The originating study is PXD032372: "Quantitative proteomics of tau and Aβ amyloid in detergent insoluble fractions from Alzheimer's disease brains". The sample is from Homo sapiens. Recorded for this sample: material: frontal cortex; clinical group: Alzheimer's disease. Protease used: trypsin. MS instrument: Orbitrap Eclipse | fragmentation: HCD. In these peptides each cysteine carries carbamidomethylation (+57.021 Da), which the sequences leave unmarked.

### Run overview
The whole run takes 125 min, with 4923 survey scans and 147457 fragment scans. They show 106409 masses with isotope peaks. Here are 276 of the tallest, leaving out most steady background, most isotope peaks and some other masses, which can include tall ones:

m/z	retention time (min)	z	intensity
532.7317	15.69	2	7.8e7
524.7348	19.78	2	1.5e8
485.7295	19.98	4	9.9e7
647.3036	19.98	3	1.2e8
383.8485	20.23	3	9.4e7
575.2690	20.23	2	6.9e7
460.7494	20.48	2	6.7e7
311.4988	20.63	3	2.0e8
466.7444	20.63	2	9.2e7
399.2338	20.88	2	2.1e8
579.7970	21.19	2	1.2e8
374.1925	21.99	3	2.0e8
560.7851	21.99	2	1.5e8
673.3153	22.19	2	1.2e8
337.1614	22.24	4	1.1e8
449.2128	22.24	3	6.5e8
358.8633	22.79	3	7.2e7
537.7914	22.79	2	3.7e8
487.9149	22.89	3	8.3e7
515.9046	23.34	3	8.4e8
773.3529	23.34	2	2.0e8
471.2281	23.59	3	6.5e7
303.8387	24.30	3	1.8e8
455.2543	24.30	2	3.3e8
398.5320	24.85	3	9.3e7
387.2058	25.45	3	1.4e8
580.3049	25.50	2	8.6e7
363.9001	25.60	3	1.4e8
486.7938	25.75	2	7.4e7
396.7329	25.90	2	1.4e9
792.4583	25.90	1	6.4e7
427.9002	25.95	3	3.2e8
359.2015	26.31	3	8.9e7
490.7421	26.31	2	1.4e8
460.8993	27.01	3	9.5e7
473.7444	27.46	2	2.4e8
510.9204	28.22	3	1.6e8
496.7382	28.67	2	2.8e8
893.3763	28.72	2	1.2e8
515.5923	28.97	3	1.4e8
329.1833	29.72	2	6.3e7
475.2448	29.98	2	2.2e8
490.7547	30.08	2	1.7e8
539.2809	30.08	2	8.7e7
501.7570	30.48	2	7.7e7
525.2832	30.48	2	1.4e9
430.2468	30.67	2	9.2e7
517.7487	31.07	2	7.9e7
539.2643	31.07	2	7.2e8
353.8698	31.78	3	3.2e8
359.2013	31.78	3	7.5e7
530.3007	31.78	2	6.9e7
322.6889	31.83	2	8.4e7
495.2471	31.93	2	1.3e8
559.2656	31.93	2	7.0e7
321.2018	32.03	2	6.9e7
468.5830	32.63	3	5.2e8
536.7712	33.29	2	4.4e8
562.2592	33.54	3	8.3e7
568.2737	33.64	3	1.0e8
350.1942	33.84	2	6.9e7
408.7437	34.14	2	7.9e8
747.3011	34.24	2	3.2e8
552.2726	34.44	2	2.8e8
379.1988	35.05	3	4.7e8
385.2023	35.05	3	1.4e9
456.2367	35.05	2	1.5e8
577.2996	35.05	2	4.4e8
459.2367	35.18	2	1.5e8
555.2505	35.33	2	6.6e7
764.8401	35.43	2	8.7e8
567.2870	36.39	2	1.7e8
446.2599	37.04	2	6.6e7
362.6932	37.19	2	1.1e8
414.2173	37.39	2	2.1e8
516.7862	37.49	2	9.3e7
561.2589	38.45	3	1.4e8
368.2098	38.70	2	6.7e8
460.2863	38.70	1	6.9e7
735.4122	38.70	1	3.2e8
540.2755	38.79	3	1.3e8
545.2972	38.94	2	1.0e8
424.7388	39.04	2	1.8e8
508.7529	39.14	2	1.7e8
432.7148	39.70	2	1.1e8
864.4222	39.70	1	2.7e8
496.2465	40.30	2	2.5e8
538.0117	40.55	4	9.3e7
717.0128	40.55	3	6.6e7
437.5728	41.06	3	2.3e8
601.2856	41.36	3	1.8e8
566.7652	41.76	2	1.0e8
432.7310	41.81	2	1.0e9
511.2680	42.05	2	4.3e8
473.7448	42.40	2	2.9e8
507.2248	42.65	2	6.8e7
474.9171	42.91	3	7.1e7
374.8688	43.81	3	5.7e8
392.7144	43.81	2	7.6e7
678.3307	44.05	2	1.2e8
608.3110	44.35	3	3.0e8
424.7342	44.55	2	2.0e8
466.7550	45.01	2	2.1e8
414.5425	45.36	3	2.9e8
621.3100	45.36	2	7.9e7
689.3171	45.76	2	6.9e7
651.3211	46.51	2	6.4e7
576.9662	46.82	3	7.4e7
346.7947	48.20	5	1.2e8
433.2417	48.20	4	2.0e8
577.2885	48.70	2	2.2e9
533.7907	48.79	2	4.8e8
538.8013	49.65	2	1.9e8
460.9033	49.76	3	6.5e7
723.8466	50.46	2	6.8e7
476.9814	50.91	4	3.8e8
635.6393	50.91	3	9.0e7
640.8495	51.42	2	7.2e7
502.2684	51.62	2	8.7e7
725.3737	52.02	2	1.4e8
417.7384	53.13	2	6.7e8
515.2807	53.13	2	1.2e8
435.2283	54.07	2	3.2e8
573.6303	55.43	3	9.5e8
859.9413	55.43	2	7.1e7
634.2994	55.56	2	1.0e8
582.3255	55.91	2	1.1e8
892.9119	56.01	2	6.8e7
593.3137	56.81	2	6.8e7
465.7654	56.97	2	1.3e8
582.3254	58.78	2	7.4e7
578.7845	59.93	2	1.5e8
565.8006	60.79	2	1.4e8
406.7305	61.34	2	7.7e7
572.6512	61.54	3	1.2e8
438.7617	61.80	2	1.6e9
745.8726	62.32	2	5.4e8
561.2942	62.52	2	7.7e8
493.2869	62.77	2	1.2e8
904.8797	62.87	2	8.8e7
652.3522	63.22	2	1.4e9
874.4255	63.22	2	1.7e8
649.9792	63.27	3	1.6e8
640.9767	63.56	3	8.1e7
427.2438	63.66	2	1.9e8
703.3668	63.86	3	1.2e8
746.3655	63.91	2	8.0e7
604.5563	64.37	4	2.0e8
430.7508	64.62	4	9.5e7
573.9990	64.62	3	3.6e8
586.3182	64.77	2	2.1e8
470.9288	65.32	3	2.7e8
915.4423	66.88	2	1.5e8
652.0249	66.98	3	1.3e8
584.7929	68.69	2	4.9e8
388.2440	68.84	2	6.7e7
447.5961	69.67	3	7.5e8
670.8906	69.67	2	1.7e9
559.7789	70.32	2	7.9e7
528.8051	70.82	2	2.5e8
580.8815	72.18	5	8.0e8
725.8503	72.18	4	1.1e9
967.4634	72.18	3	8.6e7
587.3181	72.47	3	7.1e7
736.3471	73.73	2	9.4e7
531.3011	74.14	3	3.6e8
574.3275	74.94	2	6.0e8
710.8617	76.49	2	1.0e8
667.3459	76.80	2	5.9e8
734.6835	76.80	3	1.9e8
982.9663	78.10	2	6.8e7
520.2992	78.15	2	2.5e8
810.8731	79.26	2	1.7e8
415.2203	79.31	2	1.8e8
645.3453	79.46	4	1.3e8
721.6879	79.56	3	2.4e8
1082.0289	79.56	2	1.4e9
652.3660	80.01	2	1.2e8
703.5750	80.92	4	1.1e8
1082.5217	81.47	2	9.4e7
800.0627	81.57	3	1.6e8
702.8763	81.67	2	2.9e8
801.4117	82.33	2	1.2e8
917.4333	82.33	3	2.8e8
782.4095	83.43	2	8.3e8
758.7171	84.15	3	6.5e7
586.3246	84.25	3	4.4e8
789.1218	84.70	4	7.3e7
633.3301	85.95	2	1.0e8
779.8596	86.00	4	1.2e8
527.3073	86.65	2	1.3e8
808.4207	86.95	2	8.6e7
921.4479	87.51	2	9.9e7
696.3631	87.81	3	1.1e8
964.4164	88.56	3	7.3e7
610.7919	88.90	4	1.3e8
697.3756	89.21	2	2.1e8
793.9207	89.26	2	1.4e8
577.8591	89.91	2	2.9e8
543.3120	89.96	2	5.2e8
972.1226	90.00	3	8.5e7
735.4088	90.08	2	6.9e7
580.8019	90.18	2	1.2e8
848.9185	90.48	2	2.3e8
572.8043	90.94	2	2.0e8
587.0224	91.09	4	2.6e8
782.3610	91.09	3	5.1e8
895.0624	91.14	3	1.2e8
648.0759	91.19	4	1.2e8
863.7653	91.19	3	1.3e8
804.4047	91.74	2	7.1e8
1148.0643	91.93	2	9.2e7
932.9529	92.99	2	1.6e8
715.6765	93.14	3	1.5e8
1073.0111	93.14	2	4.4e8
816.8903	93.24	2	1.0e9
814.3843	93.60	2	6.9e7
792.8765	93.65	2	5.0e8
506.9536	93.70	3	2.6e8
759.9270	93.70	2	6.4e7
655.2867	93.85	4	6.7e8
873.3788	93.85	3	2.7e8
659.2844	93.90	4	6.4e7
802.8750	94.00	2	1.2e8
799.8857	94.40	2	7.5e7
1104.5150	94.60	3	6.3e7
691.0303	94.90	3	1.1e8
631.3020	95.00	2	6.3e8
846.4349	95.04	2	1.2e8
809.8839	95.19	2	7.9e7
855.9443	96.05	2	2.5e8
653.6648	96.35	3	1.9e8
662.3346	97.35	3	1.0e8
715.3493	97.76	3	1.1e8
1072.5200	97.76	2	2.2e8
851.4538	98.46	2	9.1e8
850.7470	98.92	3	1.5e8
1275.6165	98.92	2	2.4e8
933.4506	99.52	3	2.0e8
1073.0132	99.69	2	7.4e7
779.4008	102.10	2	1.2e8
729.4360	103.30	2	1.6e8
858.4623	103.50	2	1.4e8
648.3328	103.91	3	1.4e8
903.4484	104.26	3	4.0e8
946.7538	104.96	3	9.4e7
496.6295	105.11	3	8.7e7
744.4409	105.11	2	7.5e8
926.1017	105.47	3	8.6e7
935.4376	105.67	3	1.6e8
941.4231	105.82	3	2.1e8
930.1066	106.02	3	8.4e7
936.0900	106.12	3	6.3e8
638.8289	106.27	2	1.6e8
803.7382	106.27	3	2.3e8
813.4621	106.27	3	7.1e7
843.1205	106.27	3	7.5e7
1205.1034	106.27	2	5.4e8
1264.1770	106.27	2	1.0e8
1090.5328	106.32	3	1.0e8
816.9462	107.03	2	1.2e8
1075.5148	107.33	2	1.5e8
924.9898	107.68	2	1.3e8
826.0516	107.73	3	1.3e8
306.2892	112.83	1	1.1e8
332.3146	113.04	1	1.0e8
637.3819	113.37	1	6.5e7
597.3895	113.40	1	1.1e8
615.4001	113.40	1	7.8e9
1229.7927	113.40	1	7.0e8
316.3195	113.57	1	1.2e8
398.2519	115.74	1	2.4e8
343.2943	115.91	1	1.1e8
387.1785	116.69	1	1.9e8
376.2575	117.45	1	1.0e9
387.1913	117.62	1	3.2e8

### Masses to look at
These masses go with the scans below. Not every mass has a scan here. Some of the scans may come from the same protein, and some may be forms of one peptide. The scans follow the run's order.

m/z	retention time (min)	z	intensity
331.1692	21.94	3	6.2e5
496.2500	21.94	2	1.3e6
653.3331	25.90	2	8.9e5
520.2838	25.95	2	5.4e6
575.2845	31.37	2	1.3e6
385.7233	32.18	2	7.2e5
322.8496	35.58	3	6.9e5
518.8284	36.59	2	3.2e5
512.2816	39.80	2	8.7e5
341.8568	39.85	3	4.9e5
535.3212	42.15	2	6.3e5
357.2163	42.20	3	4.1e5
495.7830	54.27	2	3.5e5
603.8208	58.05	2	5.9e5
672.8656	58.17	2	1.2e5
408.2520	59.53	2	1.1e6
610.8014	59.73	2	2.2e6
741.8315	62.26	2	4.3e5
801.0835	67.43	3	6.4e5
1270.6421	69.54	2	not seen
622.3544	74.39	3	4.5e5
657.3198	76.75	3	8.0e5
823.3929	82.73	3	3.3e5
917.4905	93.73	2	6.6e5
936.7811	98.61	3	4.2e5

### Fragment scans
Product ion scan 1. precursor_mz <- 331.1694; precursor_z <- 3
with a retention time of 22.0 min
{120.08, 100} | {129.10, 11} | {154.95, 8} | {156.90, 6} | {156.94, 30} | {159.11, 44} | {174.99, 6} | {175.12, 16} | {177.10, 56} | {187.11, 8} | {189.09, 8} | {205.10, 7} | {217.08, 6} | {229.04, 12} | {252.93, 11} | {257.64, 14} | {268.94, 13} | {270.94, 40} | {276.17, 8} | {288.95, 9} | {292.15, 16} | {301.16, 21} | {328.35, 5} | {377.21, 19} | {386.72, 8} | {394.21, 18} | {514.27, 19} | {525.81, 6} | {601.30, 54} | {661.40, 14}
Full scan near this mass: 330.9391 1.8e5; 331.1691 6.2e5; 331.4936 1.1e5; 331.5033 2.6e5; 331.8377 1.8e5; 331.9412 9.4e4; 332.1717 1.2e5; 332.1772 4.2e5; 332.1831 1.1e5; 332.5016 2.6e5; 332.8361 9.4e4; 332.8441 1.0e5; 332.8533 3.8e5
Interpretation: GFSVSHTTR, probability 99%
Protein: Guanylate kinase (GUK1, Q16774)
Peak annotations: {"175.12": "y1+", "276.17": "y2+", "377.21": "y3+", "514.27": "y4+", "257.64": "y4++", "601.30": "y5+", "301.16": "y5++", "394.21": "y7++", "205.10": "b2+", "292.15": "y5-H2O++", "177.10": "a2+", "159.11": "internal SV-CO", "187.11": "internal SV", "120.08": "imm(F)"}

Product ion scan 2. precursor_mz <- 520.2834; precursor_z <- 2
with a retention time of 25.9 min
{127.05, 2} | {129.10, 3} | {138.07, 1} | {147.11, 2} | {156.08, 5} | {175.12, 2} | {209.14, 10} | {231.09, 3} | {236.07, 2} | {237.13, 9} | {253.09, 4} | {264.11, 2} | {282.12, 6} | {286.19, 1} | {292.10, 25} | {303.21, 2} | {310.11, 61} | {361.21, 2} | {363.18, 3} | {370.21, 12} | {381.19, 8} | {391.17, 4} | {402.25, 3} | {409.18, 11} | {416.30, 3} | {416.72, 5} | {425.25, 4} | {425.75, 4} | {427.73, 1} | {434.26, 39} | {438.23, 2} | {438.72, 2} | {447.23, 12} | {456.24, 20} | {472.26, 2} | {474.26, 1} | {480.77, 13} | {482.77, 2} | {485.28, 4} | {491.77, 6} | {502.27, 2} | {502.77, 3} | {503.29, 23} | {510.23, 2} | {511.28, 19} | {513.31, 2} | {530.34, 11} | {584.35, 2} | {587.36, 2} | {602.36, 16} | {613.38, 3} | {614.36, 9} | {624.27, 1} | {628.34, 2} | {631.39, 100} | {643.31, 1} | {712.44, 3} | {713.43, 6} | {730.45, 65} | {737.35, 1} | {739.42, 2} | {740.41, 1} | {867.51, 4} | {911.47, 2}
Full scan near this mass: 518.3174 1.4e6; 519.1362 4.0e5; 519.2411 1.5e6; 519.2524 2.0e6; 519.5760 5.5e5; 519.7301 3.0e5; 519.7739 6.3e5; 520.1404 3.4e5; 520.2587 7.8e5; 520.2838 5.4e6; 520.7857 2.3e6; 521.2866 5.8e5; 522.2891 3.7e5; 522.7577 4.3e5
Interpretation: KM[Oxidation]SFEILR, probability 45%
Protein: Separin (ESPL1, Q14674), if the peptide is right
Peak annotations: {"175.12": "y1+", "530.34": "y4+", "911.47": "y7+", "456.24": "y7++", "363.18": "b3+", "510.23": "b4+", "513.31": "y4-NH3+", "447.23": "y7-H2O++", "511.28": "p-H2O++"}

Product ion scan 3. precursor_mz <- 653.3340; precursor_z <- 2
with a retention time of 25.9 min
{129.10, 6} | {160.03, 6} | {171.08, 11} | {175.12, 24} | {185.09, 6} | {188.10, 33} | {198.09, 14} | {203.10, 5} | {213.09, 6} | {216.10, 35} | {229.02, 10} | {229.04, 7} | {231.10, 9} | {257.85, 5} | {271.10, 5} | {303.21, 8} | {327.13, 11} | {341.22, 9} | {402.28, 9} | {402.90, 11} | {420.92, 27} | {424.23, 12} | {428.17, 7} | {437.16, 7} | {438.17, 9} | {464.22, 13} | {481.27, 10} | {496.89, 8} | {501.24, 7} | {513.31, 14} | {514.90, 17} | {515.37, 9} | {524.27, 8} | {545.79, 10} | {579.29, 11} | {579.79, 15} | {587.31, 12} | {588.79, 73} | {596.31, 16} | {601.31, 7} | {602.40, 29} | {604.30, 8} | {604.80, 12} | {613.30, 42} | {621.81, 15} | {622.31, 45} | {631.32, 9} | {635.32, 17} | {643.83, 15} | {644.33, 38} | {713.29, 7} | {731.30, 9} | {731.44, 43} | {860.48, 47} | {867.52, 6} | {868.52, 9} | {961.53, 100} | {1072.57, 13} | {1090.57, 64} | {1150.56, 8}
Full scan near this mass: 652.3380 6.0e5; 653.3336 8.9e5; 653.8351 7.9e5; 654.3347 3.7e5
Interpretation: NTETEESLVKR, probability 99%
Protein: Guanylate kinase (GUK1, Q16774)
Peak annotations: {"175.12": "y1+", "303.21": "y2+", "402.28": "y3+", "515.37": "y4+", "602.40": "y5+", "731.44": "y6+", "860.48": "y7+", "961.53": "y8+", "481.27": "y8++", "1090.57": "y9+", "545.79": "y9++", "596.31": "y10++", "216.10": "b2+", "1072.57": "y9-H2O+", "587.31": "y10-H2O++", "198.09": "b2-H2O+", "327.13": "b3-H2O+", "428.17": "b4-H2O+", "188.10": "a2+", "644.33": "p-H2O++", "203.10": "internal TE-CO", "213.09": "internal TE-H2O", "231.10": "internal TE"}

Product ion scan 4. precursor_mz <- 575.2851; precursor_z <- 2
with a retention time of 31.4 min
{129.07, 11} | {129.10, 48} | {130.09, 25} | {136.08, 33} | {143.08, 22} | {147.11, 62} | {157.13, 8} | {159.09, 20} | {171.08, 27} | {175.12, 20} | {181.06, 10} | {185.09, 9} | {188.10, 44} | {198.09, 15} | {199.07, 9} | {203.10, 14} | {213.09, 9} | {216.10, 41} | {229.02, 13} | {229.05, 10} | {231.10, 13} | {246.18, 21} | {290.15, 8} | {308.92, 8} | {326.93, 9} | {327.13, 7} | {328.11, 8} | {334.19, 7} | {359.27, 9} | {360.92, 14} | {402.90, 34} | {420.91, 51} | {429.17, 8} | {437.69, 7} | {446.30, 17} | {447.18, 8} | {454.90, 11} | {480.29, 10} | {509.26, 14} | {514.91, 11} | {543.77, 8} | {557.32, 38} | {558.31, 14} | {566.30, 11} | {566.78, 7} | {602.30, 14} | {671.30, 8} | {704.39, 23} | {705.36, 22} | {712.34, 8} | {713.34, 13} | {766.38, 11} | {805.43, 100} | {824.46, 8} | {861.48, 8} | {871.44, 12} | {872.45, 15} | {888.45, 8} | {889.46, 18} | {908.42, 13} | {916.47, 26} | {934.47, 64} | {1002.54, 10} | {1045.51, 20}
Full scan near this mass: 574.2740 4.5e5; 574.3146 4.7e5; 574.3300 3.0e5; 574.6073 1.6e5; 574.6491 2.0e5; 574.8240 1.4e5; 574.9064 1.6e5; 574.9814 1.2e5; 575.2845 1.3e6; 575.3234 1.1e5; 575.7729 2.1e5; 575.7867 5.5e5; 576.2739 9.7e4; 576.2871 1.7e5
Relative to scan 3, the neutral mass is about 156.10 Da lighter. The peaks in common include scan 3's b2+. Moved by the same mass: that scan's y2+ to 147.11 (y1+ here), y3+ to 246.18 (y2+ here), y4+ to 359.27 (y3+ here), y5+ to 446.30 (y4+ here), y7+ to 704.39 (y6+ here).
Interpretation: NTETEESLVK, probability 99%
Protein: Guanylate kinase (GUK1, Q16774)
Peak annotations: {"147.11": "y1+", "246.18": "y2+", "359.27": "y3+", "446.30": "y4+", "704.39": "y6+", "805.43": "y7+", "934.47": "y8+", "216.10": "b2+", "129.10": "y1-H2O+", "130.09": "y1-NH3+", "558.31": "y5-NH3+", "916.47": "y8-H2O+", "198.09": "b2-H2O+", "199.07": "b2-NH3+", "327.13": "b3-H2O+", "328.11": "b3-NH3+", "188.10": "a2+", "566.78": "p-NH3++", "203.10": "internal TE-CO", "213.09": "internal TE-H2O", "231.10": "internal TE", "447.18": "internal TEES"}

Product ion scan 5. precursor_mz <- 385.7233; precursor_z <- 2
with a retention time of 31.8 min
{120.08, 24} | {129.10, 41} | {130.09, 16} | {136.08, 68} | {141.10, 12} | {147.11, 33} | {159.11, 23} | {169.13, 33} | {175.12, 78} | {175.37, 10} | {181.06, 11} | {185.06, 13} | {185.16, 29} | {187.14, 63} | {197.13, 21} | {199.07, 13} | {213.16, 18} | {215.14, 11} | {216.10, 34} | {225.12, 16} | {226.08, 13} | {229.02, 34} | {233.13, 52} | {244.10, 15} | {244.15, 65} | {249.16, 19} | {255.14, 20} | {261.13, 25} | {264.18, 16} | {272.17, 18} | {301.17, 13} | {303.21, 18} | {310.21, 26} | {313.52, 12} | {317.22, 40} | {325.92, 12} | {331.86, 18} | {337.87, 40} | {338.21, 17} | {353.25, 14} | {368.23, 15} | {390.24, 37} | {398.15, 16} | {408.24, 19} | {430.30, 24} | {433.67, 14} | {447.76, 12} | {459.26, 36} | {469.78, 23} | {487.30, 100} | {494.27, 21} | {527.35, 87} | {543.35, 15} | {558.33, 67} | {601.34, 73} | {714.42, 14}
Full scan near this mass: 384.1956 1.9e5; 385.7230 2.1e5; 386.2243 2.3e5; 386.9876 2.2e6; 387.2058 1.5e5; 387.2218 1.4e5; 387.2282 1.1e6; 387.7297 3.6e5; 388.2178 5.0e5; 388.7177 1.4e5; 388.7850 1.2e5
Interpretation: NEPIGLK, probability 45%
Protein: Katanin p80 WD40 repeat-containing subunit B1 (KATNB1, Q9BVA0), if the peptide is right
Peak annotations: {"147.11": "y1+", "317.22": "y3+", "430.30": "y4+", "527.35": "y5+", "264.18": "y5++", "244.10": "b2+", "129.10": "y1-H2O+", "130.09": "y1-NH3+", "226.08": "b2-H2O+", "216.10": "a2+"}

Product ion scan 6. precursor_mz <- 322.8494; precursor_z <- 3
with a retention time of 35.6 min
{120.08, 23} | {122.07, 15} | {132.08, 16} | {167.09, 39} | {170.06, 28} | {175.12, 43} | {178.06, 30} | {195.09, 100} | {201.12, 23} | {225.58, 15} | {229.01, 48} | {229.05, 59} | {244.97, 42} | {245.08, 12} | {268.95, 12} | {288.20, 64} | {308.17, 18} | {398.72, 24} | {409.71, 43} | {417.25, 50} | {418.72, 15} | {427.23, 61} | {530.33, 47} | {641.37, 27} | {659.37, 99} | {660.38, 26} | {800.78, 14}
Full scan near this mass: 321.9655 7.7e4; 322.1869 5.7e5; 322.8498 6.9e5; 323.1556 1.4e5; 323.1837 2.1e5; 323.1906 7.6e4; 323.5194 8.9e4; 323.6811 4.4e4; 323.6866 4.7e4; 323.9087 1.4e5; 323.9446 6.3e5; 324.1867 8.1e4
Interpretation: LGHELELR, probability 99%
Protein: Spectrin beta chain, non-erythrocytic 2 (SPTBN2, O15020)
Peak annotations: {"175.12": "y1+", "288.20": "y2+", "417.25": "y3+", "530.33": "y4+", "659.37": "y5+", "398.72": "y6++", "427.23": "y7++", "308.17": "b3+", "641.37": "y5-H2O+", "418.72": "y7-NH3++", "167.09": "internal GH-CO", "195.09": "internal GH"}

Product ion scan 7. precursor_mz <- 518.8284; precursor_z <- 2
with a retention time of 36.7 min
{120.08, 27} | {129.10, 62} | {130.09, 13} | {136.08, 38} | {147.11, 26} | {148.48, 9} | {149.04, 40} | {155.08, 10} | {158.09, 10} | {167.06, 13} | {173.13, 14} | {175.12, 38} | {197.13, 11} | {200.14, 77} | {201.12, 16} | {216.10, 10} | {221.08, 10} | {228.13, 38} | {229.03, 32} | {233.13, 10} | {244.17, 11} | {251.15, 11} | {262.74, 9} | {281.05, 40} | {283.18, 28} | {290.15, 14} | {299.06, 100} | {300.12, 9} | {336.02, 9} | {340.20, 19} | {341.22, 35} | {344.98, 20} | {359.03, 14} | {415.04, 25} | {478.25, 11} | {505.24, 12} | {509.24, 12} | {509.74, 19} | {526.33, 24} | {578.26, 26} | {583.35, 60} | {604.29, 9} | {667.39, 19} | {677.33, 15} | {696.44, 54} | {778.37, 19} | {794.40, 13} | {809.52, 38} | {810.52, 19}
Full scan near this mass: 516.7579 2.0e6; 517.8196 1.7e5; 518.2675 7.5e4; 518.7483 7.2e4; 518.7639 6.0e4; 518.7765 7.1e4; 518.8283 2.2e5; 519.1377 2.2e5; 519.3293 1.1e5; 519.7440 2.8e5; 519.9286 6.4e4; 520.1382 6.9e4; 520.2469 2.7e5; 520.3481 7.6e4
Interpretation: NLLLGPGKPK, probability 99%
Protein: Transcription factor Gibbin (AHDC1, Q5TGY3)
Peak annotations: {"147.11": "y1+", "244.17": "y2+", "526.33": "y5+", "583.35": "y6+", "696.44": "y7+", "809.52": "y8+", "228.13": "b2+", "341.22": "b3+", "129.10": "y1-H2O+", "130.09": "y1-NH3+", "200.14": "a2+", "283.18": "internal PGK", "340.20": "internal GPGK"}

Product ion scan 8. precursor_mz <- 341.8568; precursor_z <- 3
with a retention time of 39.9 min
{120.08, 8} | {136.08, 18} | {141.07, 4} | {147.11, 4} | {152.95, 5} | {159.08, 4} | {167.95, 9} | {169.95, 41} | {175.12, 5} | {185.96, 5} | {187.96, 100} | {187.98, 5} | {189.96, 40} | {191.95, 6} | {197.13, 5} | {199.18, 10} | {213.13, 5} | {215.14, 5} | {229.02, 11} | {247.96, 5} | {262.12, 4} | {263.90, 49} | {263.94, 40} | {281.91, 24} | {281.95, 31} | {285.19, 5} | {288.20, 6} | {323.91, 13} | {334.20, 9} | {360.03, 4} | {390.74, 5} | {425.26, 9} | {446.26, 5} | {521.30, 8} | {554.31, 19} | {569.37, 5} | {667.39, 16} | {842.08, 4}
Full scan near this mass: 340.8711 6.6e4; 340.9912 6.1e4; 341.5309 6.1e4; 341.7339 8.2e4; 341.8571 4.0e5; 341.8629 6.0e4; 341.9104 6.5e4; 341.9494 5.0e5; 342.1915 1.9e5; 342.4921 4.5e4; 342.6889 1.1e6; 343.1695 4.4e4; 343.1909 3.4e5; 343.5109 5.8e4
Interpretation: GGELLEHIR, probability 90%
Protein: Ribosomal protein S6 kinase alpha-4 (RPS6KA4, O75676)
Peak annotations: {"175.12": "y1+", "288.20": "y2+", "425.26": "y3+", "213.13": "y3++", "554.31": "y4+", "667.39": "y5+", "334.20": "y5++", "390.74": "y6++", "446.26": "y7-H2O++"}

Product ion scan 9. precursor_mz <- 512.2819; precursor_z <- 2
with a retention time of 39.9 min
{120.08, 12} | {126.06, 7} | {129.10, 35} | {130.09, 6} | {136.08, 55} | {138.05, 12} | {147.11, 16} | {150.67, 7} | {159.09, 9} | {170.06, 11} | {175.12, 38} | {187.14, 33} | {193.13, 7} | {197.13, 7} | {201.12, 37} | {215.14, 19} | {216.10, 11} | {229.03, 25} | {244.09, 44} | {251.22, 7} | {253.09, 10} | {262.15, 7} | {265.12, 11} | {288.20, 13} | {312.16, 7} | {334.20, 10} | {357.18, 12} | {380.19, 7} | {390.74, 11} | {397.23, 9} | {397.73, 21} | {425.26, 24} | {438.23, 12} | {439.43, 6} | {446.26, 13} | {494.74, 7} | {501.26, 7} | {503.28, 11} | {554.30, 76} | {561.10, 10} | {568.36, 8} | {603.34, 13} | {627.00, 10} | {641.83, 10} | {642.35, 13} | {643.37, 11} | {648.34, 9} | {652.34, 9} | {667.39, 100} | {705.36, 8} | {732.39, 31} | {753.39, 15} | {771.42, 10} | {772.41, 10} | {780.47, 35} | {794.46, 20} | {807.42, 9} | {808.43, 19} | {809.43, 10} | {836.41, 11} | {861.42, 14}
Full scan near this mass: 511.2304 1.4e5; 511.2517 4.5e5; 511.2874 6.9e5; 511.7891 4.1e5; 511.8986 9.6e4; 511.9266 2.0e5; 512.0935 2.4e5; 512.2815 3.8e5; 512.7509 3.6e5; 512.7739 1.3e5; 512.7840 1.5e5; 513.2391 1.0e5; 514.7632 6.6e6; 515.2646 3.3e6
Same neutral mass as scan 8, at another charge and at about the same time. The peaks in common include scan 8's y1+, y2+, y3+, y4+, y5+, y5++ and y6++.
Interpretation: GGELLEHIR, probability 99%
Protein: Ribosomal protein S6 kinase alpha-4 (RPS6KA4, O75676)
Peak annotations: {"175.12": "y1+", "288.20": "y2+", "425.26": "y3+", "554.30": "y4+", "667.39": "y5+", "334.20": "y5++", "780.47": "y6+", "390.74": "y6++", "244.09": "b3+", "357.18": "b4+", "446.26": "y7-H2O++", "216.10": "a3+", "503.28": "p-H2O++", "380.19": "internal LEH"}

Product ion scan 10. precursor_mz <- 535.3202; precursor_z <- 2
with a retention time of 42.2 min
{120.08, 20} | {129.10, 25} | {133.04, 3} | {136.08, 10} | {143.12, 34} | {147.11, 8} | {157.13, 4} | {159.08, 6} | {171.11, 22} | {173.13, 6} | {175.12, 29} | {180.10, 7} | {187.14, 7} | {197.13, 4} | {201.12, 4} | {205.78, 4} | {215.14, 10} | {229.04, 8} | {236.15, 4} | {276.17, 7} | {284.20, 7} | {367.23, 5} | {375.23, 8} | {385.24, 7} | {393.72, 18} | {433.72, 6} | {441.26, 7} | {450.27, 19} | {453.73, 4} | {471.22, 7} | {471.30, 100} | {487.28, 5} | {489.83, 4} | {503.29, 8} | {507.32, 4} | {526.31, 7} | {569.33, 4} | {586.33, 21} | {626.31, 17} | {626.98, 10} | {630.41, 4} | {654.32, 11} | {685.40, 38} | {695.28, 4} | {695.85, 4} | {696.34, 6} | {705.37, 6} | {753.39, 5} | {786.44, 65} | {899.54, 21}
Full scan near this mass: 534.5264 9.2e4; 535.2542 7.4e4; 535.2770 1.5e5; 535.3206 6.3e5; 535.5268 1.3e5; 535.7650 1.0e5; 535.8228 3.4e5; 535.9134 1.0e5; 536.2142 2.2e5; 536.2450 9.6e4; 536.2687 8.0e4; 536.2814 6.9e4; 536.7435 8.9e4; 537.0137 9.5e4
Interpretation: GLLTVDPAKR, probability 99%
Protein: Ribosomal protein S6 kinase alpha-4 (RPS6KA4, O75676)
Peak annotations: {"175.12": "y1+", "471.30": "y4+", "586.33": "y5+", "685.40": "y6+", "786.44": "y7+", "393.72": "y7++", "450.27": "y8++", "171.11": "b2+", "284.20": "b3+", "385.24": "b4+", "441.26": "y8-H2O++", "367.23": "b4-H2O+", "143.12": "a2+", "526.31": "p-H2O++", "173.13": "internal TV-CO", "187.14": "internal LT-CO", "197.13": "internal LT-H2O", "201.12": "internal TV", "215.14": "internal LT"}

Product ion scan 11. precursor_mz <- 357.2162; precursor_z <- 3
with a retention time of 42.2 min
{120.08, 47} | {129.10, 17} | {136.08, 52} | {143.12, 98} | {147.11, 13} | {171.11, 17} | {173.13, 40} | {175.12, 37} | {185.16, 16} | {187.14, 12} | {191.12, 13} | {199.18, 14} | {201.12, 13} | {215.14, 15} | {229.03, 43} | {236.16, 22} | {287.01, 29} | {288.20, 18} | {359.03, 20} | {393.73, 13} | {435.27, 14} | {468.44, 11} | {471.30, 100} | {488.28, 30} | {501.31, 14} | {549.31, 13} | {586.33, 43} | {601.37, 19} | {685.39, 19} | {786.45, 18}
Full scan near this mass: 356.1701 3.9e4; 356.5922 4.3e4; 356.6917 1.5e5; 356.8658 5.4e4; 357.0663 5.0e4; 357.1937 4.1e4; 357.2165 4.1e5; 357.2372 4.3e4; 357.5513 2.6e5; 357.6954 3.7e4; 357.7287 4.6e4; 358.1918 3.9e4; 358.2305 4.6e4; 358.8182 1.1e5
The same neutral mass as scan 10, at another charge and at about the same time. The peaks in common include that scan's b2+, y1+, y4+, y5+, y6+, y7+ and y7++.
Interpretation: GLLTVDPAKR, probability 99%
Protein: Ribosomal protein S6 kinase alpha-4 (RPS6KA4, O75676)
Peak annotations: {"175.12": "y1+", "471.30": "y4+", "236.16": "y4++", "586.33": "y5+", "685.39": "y6+", "786.45": "y7+", "393.73": "y7++", "171.11": "b2+", "143.12": "a2+", "173.13": "internal TV-CO", "187.14": "internal LT-CO", "201.12": "internal TV", "215.14": "internal LT"}

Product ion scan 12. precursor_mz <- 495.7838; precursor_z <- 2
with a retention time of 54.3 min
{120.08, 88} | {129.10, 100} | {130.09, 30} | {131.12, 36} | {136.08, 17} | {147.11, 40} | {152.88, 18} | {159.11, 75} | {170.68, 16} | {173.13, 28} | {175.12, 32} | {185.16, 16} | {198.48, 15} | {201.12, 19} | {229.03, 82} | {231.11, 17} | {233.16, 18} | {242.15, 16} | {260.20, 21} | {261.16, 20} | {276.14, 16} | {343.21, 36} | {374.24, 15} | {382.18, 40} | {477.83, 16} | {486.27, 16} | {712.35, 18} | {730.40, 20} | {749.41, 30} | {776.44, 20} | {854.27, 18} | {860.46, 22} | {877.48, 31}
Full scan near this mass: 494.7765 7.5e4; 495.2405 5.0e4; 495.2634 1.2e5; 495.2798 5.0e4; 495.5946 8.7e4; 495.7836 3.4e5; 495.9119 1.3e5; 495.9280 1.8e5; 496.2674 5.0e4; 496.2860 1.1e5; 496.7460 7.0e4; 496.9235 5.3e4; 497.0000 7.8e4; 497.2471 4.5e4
Interpretation: LQEFVLNK, probability 75%
Protein: Histone deacetylase 4 (HDAC4, P56524), if the peptide is right
Peak annotations: {"147.11": "y1+", "261.16": "y2+", "374.24": "y3+", "749.41": "y6+", "877.48": "y7+", "242.15": "b2+", "730.40": "b6+", "129.10": "y1-H2O+", "130.09": "y1-NH3+", "860.46": "y7-NH3+", "120.08": "imm(F)"}

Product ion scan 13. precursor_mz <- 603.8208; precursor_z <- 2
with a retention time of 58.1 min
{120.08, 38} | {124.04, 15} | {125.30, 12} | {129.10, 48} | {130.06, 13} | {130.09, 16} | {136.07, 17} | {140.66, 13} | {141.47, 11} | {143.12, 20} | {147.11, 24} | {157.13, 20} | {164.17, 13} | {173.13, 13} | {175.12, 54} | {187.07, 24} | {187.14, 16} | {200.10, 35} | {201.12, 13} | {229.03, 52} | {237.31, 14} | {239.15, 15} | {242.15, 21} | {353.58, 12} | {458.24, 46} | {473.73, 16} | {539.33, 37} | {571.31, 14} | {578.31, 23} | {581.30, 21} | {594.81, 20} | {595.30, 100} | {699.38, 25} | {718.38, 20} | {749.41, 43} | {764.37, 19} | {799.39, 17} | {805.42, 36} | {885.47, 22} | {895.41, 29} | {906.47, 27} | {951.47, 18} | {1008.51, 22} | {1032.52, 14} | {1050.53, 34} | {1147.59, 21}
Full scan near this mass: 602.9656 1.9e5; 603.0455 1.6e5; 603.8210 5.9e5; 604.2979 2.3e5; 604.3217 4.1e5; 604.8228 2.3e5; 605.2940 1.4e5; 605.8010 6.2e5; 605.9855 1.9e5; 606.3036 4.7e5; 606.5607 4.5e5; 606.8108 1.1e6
Interpretation: RVSDIQWFR, probability 99%
Protein: Phosphomevalonate kinase (PMVK, Q15126)
Peak annotations: {"175.12": "y1+", "749.41": "y5+", "951.47": "y7+", "1050.53": "y8+", "458.24": "b4+", "699.38": "b6+", "1032.52": "b8+", "239.15": "b2-NH3+", "594.81": "p-H2O++", "595.30": "p-NH3++", "120.08": "imm(F)"}

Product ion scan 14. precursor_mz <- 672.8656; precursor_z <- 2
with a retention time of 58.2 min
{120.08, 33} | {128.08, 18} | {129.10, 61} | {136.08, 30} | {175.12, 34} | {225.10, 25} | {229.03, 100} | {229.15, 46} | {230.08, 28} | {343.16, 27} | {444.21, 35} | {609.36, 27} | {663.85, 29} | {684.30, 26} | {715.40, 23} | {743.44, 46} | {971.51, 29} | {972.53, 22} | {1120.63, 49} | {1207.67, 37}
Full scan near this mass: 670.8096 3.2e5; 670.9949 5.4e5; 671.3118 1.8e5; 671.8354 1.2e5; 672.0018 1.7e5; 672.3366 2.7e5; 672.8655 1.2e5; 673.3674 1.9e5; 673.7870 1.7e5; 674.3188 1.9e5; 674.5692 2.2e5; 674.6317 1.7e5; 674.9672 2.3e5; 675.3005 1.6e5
Interpretation: HSYTLPIASSIR, probability 90%
Protein: Tuberin (TSC2, P49815)
Peak annotations: {"175.12": "y1+", "743.44": "y7+", "1120.63": "y10+", "1207.67": "y11+", "225.10": "b2+", "663.85": "p-H2O++", "136.08": "imm(Y)"}

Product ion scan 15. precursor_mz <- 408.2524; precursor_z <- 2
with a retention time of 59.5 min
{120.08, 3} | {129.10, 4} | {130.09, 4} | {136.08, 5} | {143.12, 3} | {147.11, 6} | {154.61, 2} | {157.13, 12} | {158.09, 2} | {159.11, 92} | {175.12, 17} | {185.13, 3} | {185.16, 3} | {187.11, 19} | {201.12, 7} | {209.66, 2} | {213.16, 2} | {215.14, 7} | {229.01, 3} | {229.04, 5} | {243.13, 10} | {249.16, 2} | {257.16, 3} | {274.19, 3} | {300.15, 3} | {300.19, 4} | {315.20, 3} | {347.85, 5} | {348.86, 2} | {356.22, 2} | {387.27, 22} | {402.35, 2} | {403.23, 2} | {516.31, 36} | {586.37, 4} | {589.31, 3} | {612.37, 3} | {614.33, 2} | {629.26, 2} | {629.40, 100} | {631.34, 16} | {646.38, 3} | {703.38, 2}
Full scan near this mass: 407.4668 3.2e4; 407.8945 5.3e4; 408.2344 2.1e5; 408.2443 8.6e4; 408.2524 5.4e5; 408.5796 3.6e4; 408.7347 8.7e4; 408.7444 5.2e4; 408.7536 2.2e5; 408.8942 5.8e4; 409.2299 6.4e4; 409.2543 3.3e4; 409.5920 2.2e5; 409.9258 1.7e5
Interpretation: SVLELVR, probability 98%
Protein: Ribosomal protein S6 kinase alpha-4 (RPS6KA4, O75676)
Peak annotations: {"175.12": "y1+", "274.19": "y2+", "387.27": "y3+", "516.31": "y4+", "629.40": "y5+", "315.20": "y5++", "187.11": "b2+", "300.19": "b3+", "158.09": "y1-NH3+", "257.16": "y2-NH3+", "612.37": "y5-NH3+", "356.22": "y6-NH3++", "159.11": "a2+", "185.16": "internal VL-CO", "213.16": "internal VL", "215.14": "internal LE-CO", "243.13": "internal LE"}

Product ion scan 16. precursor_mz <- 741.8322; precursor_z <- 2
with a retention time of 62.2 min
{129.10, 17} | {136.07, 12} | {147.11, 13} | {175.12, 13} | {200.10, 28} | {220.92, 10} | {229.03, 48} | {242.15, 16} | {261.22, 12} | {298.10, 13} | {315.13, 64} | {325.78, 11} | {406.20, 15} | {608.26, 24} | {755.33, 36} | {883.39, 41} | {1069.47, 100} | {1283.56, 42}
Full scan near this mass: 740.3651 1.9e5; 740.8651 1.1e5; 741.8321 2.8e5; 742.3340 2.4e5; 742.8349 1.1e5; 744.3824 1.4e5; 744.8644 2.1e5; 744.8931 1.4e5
Interpretation: AQDVWQFSDGSSR, probability 99%
Protein: Isoform 2 of BCL11 transcription factor A (BCL11A, Q9H165-2)
Peak annotations: {"175.12": "y1+", "608.26": "y6+", "755.33": "y7+", "883.39": "y8+", "1069.47": "y9+", "1283.56": "y11+", "200.10": "b2+", "315.13": "b3+", "298.10": "b3-NH3+"}

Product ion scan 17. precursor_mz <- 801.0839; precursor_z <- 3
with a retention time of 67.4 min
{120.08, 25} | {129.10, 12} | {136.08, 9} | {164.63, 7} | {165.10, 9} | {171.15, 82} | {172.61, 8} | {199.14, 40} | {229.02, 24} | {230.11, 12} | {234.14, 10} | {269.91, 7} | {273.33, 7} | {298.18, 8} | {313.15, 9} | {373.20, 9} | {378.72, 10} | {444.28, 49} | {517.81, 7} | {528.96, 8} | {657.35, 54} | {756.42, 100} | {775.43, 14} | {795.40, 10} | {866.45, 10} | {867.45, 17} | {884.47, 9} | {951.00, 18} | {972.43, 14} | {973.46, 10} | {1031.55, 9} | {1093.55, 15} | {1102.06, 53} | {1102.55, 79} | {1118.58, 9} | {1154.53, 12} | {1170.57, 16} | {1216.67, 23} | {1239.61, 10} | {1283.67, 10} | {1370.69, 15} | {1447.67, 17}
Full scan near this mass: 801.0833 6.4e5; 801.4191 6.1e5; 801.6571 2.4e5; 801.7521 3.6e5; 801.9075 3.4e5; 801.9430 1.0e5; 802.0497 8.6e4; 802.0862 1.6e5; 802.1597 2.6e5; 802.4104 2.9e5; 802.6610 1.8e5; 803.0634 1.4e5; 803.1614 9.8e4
Interpretation: VVSSEGGRPSVDLSFQPSQPLSK, probability 90%
Protein: Tuberin (TSC2, P49815)
Peak annotations: {"234.14": "y2+", "444.28": "y4+", "756.42": "y7+", "378.72": "y7++", "884.47": "y8+", "1031.55": "y9+", "1118.58": "y10+", "1102.06": "y21++", "199.14": "b2+", "373.20": "b4+", "1170.57": "b12+", "1283.67": "b13+", "1370.69": "b14+", "129.10": "y1-H2O+", "867.45": "y8-NH3+", "1093.55": "y21-NH3++", "171.15": "a2+", "795.40": "p-NH3+++", "298.18": "internal PLS", "313.15": "internal QPS", "120.08": "imm(F)", "1102.55": "y21++ 13C"}

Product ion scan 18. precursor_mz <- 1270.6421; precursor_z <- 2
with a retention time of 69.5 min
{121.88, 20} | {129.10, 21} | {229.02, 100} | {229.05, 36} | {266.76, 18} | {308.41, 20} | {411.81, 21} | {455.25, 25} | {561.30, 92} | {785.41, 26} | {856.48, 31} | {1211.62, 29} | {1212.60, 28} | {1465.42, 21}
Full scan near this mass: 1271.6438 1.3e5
Interpretation: VVNAAIATASSASGEPEEPVVPSTTR, probability 60%
Protein: Spectrin beta chain, non-erythrocytic 2 (SPTBN2, O15020), if the peptide is right
Peak annotations: {"561.30": "y5+", "856.48": "y8+", "1211.62": "y11+", "455.25": "b5+", "1212.60": "y25-NH3++"}

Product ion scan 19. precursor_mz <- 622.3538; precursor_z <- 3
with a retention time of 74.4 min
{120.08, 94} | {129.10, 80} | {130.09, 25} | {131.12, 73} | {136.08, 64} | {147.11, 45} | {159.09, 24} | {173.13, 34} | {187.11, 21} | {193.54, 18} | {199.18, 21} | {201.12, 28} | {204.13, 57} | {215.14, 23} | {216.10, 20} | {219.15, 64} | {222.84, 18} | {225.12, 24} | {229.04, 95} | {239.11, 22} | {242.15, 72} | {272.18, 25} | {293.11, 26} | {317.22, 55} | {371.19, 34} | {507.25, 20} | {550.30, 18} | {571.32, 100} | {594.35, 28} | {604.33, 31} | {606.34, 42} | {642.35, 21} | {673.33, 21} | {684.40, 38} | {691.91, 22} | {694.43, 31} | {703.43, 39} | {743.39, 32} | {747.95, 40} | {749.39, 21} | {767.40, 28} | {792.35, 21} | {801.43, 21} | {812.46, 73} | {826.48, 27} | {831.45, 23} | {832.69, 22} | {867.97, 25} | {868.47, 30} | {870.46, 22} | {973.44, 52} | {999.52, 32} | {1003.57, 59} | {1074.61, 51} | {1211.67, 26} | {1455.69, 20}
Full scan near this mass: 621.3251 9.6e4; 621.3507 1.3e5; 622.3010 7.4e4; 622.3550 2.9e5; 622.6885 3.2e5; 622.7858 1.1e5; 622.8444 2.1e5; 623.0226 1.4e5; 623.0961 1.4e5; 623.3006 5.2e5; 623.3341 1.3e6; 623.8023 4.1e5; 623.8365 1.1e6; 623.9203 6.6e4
Interpretation: LQEIVAHASNVSSLVLGK, probability 99%
Protein: Katanin p80 WD40 repeat-containing subunit B1 (KATNB1, Q9BVA0)
Peak annotations: {"147.11": "y1+", "204.13": "y2+", "317.22": "y3+", "703.43": "y7+", "1003.57": "y10+", "1074.61": "y11+", "1211.67": "y12+", "606.34": "y12++", "747.95": "y15++", "812.46": "y16++", "242.15": "b2+", "371.19": "b3+", "831.45": "b16++", "129.10": "y1-H2O+", "130.09": "y1-NH3+", "187.11": "y2-NH3+", "867.97": "y17-NH3++", "225.12": "b2-NH3+", "868.47": "y17-NH3++ 13C"}

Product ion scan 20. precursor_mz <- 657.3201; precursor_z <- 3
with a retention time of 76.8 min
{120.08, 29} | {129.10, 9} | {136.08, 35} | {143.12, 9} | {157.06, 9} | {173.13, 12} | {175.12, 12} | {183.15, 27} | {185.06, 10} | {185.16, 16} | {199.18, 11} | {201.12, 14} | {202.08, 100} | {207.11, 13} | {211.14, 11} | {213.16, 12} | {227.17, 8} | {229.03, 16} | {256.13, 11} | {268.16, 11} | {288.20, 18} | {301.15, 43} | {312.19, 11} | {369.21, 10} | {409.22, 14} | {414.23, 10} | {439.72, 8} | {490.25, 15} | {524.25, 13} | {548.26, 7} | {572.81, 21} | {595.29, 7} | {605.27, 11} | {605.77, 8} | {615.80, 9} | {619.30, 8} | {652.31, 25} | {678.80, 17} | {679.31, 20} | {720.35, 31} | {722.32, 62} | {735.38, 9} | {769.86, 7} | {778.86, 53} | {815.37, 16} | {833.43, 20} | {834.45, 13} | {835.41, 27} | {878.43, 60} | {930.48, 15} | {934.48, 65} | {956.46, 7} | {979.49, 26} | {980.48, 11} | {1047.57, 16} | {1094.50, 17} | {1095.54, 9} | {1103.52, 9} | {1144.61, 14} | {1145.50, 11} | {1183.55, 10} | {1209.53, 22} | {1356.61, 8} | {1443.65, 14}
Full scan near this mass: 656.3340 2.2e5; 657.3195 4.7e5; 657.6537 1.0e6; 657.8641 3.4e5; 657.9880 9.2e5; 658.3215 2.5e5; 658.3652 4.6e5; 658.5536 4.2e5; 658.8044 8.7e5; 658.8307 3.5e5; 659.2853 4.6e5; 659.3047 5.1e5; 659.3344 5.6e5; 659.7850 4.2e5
Interpretation: SNVLLSFDDTPEKDSFR, probability 99%
Protein: Tuberin (TSC2, P49815)
Peak annotations: {"175.12": "y1+", "409.22": "y3+", "524.25": "y4+", "878.43": "y7+", "439.72": "y7++", "979.49": "y8+", "490.25": "y8++", "1094.50": "y9+", "1209.53": "y10+", "605.27": "y10++", "1356.61": "y11+", "678.80": "y11++", "1443.65": "y12+", "722.32": "y12++", "778.86": "y13++", "835.41": "y14++", "202.08": "b2+", "301.15": "b3+", "414.23": "b4+", "769.86": "y13-H2O++", "185.06": "b2-NH3+", "173.13": "internal LS-CO", "185.16": "internal VL-CO", "199.18": "internal LL-CO", "201.12": "internal LS", "213.16": "internal VL", "227.17": "internal LL", "120.08": "imm(F)"}
Probable second peptide in the scan: GLPITITESDIR [z=2] - b3+ 268.16, y2+ 288.20, y5+ 619.30, y6+ 720.35, y7+ 833.43, y8+ 934.48, y9+ 1047.57, y10+ 1144.61

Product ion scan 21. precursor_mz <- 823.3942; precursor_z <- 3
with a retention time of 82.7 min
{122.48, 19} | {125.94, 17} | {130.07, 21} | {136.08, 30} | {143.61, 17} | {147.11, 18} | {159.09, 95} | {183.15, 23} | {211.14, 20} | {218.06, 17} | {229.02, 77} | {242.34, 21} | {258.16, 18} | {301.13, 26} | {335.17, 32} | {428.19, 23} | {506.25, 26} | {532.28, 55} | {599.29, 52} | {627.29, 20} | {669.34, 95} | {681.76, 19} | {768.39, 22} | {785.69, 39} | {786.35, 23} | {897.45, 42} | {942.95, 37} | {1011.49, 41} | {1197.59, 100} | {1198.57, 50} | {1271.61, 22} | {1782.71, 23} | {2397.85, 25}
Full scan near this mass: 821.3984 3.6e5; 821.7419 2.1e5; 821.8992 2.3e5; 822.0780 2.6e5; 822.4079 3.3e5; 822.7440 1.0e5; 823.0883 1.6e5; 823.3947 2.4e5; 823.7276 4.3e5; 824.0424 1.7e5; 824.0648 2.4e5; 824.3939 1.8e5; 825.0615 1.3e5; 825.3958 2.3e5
Interpretation: LPCGGVGVDSDTIWNEVHSAGAAR, probability 90%
Protein: Histone deacetylase 4 (HDAC4, P56524)
Peak annotations: {"532.28": "y6+", "669.34": "y7+", "335.17": "y7++", "897.45": "y9+", "1011.49": "y10+", "506.25": "y10++", "1197.59": "y11+", "599.29": "y11++", "942.95": "y18++", "785.69": "y23+++", "211.14": "b2+", "428.19": "b4+", "1271.61": "b13+", "183.15": "a2+", "218.06": "internal CG", "301.13": "internal WN", "159.09": "imm(W)"}

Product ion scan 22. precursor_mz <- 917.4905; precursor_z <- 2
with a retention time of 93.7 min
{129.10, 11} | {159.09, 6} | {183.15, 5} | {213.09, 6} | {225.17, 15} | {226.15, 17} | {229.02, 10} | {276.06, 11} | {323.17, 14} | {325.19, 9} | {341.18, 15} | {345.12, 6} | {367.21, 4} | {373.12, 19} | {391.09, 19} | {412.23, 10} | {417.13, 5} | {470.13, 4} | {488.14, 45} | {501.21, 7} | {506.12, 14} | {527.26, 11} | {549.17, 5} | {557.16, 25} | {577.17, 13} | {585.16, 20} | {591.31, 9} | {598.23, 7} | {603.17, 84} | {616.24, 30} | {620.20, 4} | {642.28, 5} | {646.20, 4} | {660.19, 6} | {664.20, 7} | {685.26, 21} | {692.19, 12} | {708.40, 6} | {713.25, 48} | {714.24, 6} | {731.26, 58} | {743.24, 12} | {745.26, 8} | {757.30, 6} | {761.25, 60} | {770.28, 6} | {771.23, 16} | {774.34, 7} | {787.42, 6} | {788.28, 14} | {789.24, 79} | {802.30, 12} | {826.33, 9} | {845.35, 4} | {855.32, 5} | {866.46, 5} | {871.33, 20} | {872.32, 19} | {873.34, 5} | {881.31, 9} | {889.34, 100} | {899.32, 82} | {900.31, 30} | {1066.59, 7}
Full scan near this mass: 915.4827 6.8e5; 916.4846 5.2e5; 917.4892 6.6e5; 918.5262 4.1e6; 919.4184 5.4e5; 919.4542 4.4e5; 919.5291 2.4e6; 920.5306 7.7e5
Interpretation: unassigned

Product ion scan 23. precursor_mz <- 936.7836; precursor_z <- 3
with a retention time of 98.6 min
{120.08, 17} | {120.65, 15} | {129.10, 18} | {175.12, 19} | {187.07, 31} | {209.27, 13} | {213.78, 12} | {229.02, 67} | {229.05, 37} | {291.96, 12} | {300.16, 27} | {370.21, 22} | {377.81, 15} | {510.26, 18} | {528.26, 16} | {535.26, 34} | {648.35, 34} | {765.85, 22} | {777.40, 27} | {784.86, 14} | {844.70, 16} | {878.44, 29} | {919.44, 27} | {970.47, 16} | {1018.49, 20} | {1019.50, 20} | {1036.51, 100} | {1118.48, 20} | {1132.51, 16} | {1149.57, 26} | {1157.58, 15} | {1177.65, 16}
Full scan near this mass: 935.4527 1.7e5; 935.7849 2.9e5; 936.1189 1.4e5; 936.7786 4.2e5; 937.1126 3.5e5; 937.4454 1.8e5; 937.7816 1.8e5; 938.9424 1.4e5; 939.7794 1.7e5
Interpretation: EGLLDVEKLECEDELTGTEISCLR, probability 90%
Protein: Guanylate cyclase soluble subunit beta-1 (GUCY1B1, Q02153)
Peak annotations: {"175.12": "y1+", "535.26": "y4+", "648.35": "y5+", "777.40": "y6+", "878.44": "y7+", "1036.51": "y9+", "1149.57": "y10+", "187.07": "b2+", "300.16": "b3+", "528.26": "b5+", "765.85": "b13++", "1018.49": "y9-H2O+", "1019.50": "y9-NH3+", "1132.51": "y19-NH3++", "510.26": "b5-H2O+"}

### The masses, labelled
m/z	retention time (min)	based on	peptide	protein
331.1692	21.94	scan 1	GFSVSHTTR	GUK1
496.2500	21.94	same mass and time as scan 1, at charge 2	GFSVSHTTR	GUK1
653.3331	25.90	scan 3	NTETEESLVKR	GUK1
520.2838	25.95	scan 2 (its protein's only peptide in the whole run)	KM[Oxidation]SFEILR (only a guess)	ESPL1, if the peptide is right (rests on one peptide)
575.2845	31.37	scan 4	NTETEESLVK	GUK1
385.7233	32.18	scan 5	NEPIGLK (only a guess)	KATNB1, if the peptide is right
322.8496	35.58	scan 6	LGHELELR	SPTBN2
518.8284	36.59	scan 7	NLLLGPGKPK	AHDC1
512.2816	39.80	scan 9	GGELLEHIR	RPS6KA4
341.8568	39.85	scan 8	GGELLEHIR	RPS6KA4
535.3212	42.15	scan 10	GLLTVDPAKR	RPS6KA4
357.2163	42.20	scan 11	GLLTVDPAKR	RPS6KA4
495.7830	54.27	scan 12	LQEFVLNK (uncertain)	HDAC4, if the peptide is right
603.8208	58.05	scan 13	RVSDIQWFR	PMVK
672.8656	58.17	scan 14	HSYTLPIASSIR	TSC2
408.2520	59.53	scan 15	SVLELVR	RPS6KA4
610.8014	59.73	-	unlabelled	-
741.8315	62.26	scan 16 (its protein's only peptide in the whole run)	AQDVWQFSDGSSR	BCL11A (rests on one peptide)
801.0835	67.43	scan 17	VVSSEGGRPSVDLSFQPSQPLSK	TSC2
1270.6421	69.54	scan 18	VVNAAIATASSASGEPEEPVVPSTTR (uncertain)	SPTBN2, if the peptide is right
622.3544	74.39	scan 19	LQEIVAHASNVSSLVLGK	KATNB1
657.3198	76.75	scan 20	SNVLLSFDDTPEKDSFR	TSC2
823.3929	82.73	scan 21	LPCGGVGVDSDTIWNEVHSAGAAR	HDAC4
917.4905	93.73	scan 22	unlabelled	-
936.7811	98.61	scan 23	EGLLDVEKLECEDELTGTEISCLR	GUCY1B1

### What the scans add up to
- Scans 1, 3 and 4: 3 peptides of Guanylate kinase (GUK1, Q16774). These scans cover residues 33-41 and 138-148 of its 197 residues.
- Scans 8, 9, 10, 11 and 15: 3 peptides of Ribosomal protein S6 kinase alpha-4 (RPS6KA4, O75676). These scans cover residues 87-93, 488-496 and 653-662 of its 772 residues.
- Scans 14, 17 and 20: 3 peptides of Tuberin (TSC2, P49815). These scans cover residues 600-611, 918-934 and 1362-1384 of its 1807 residues.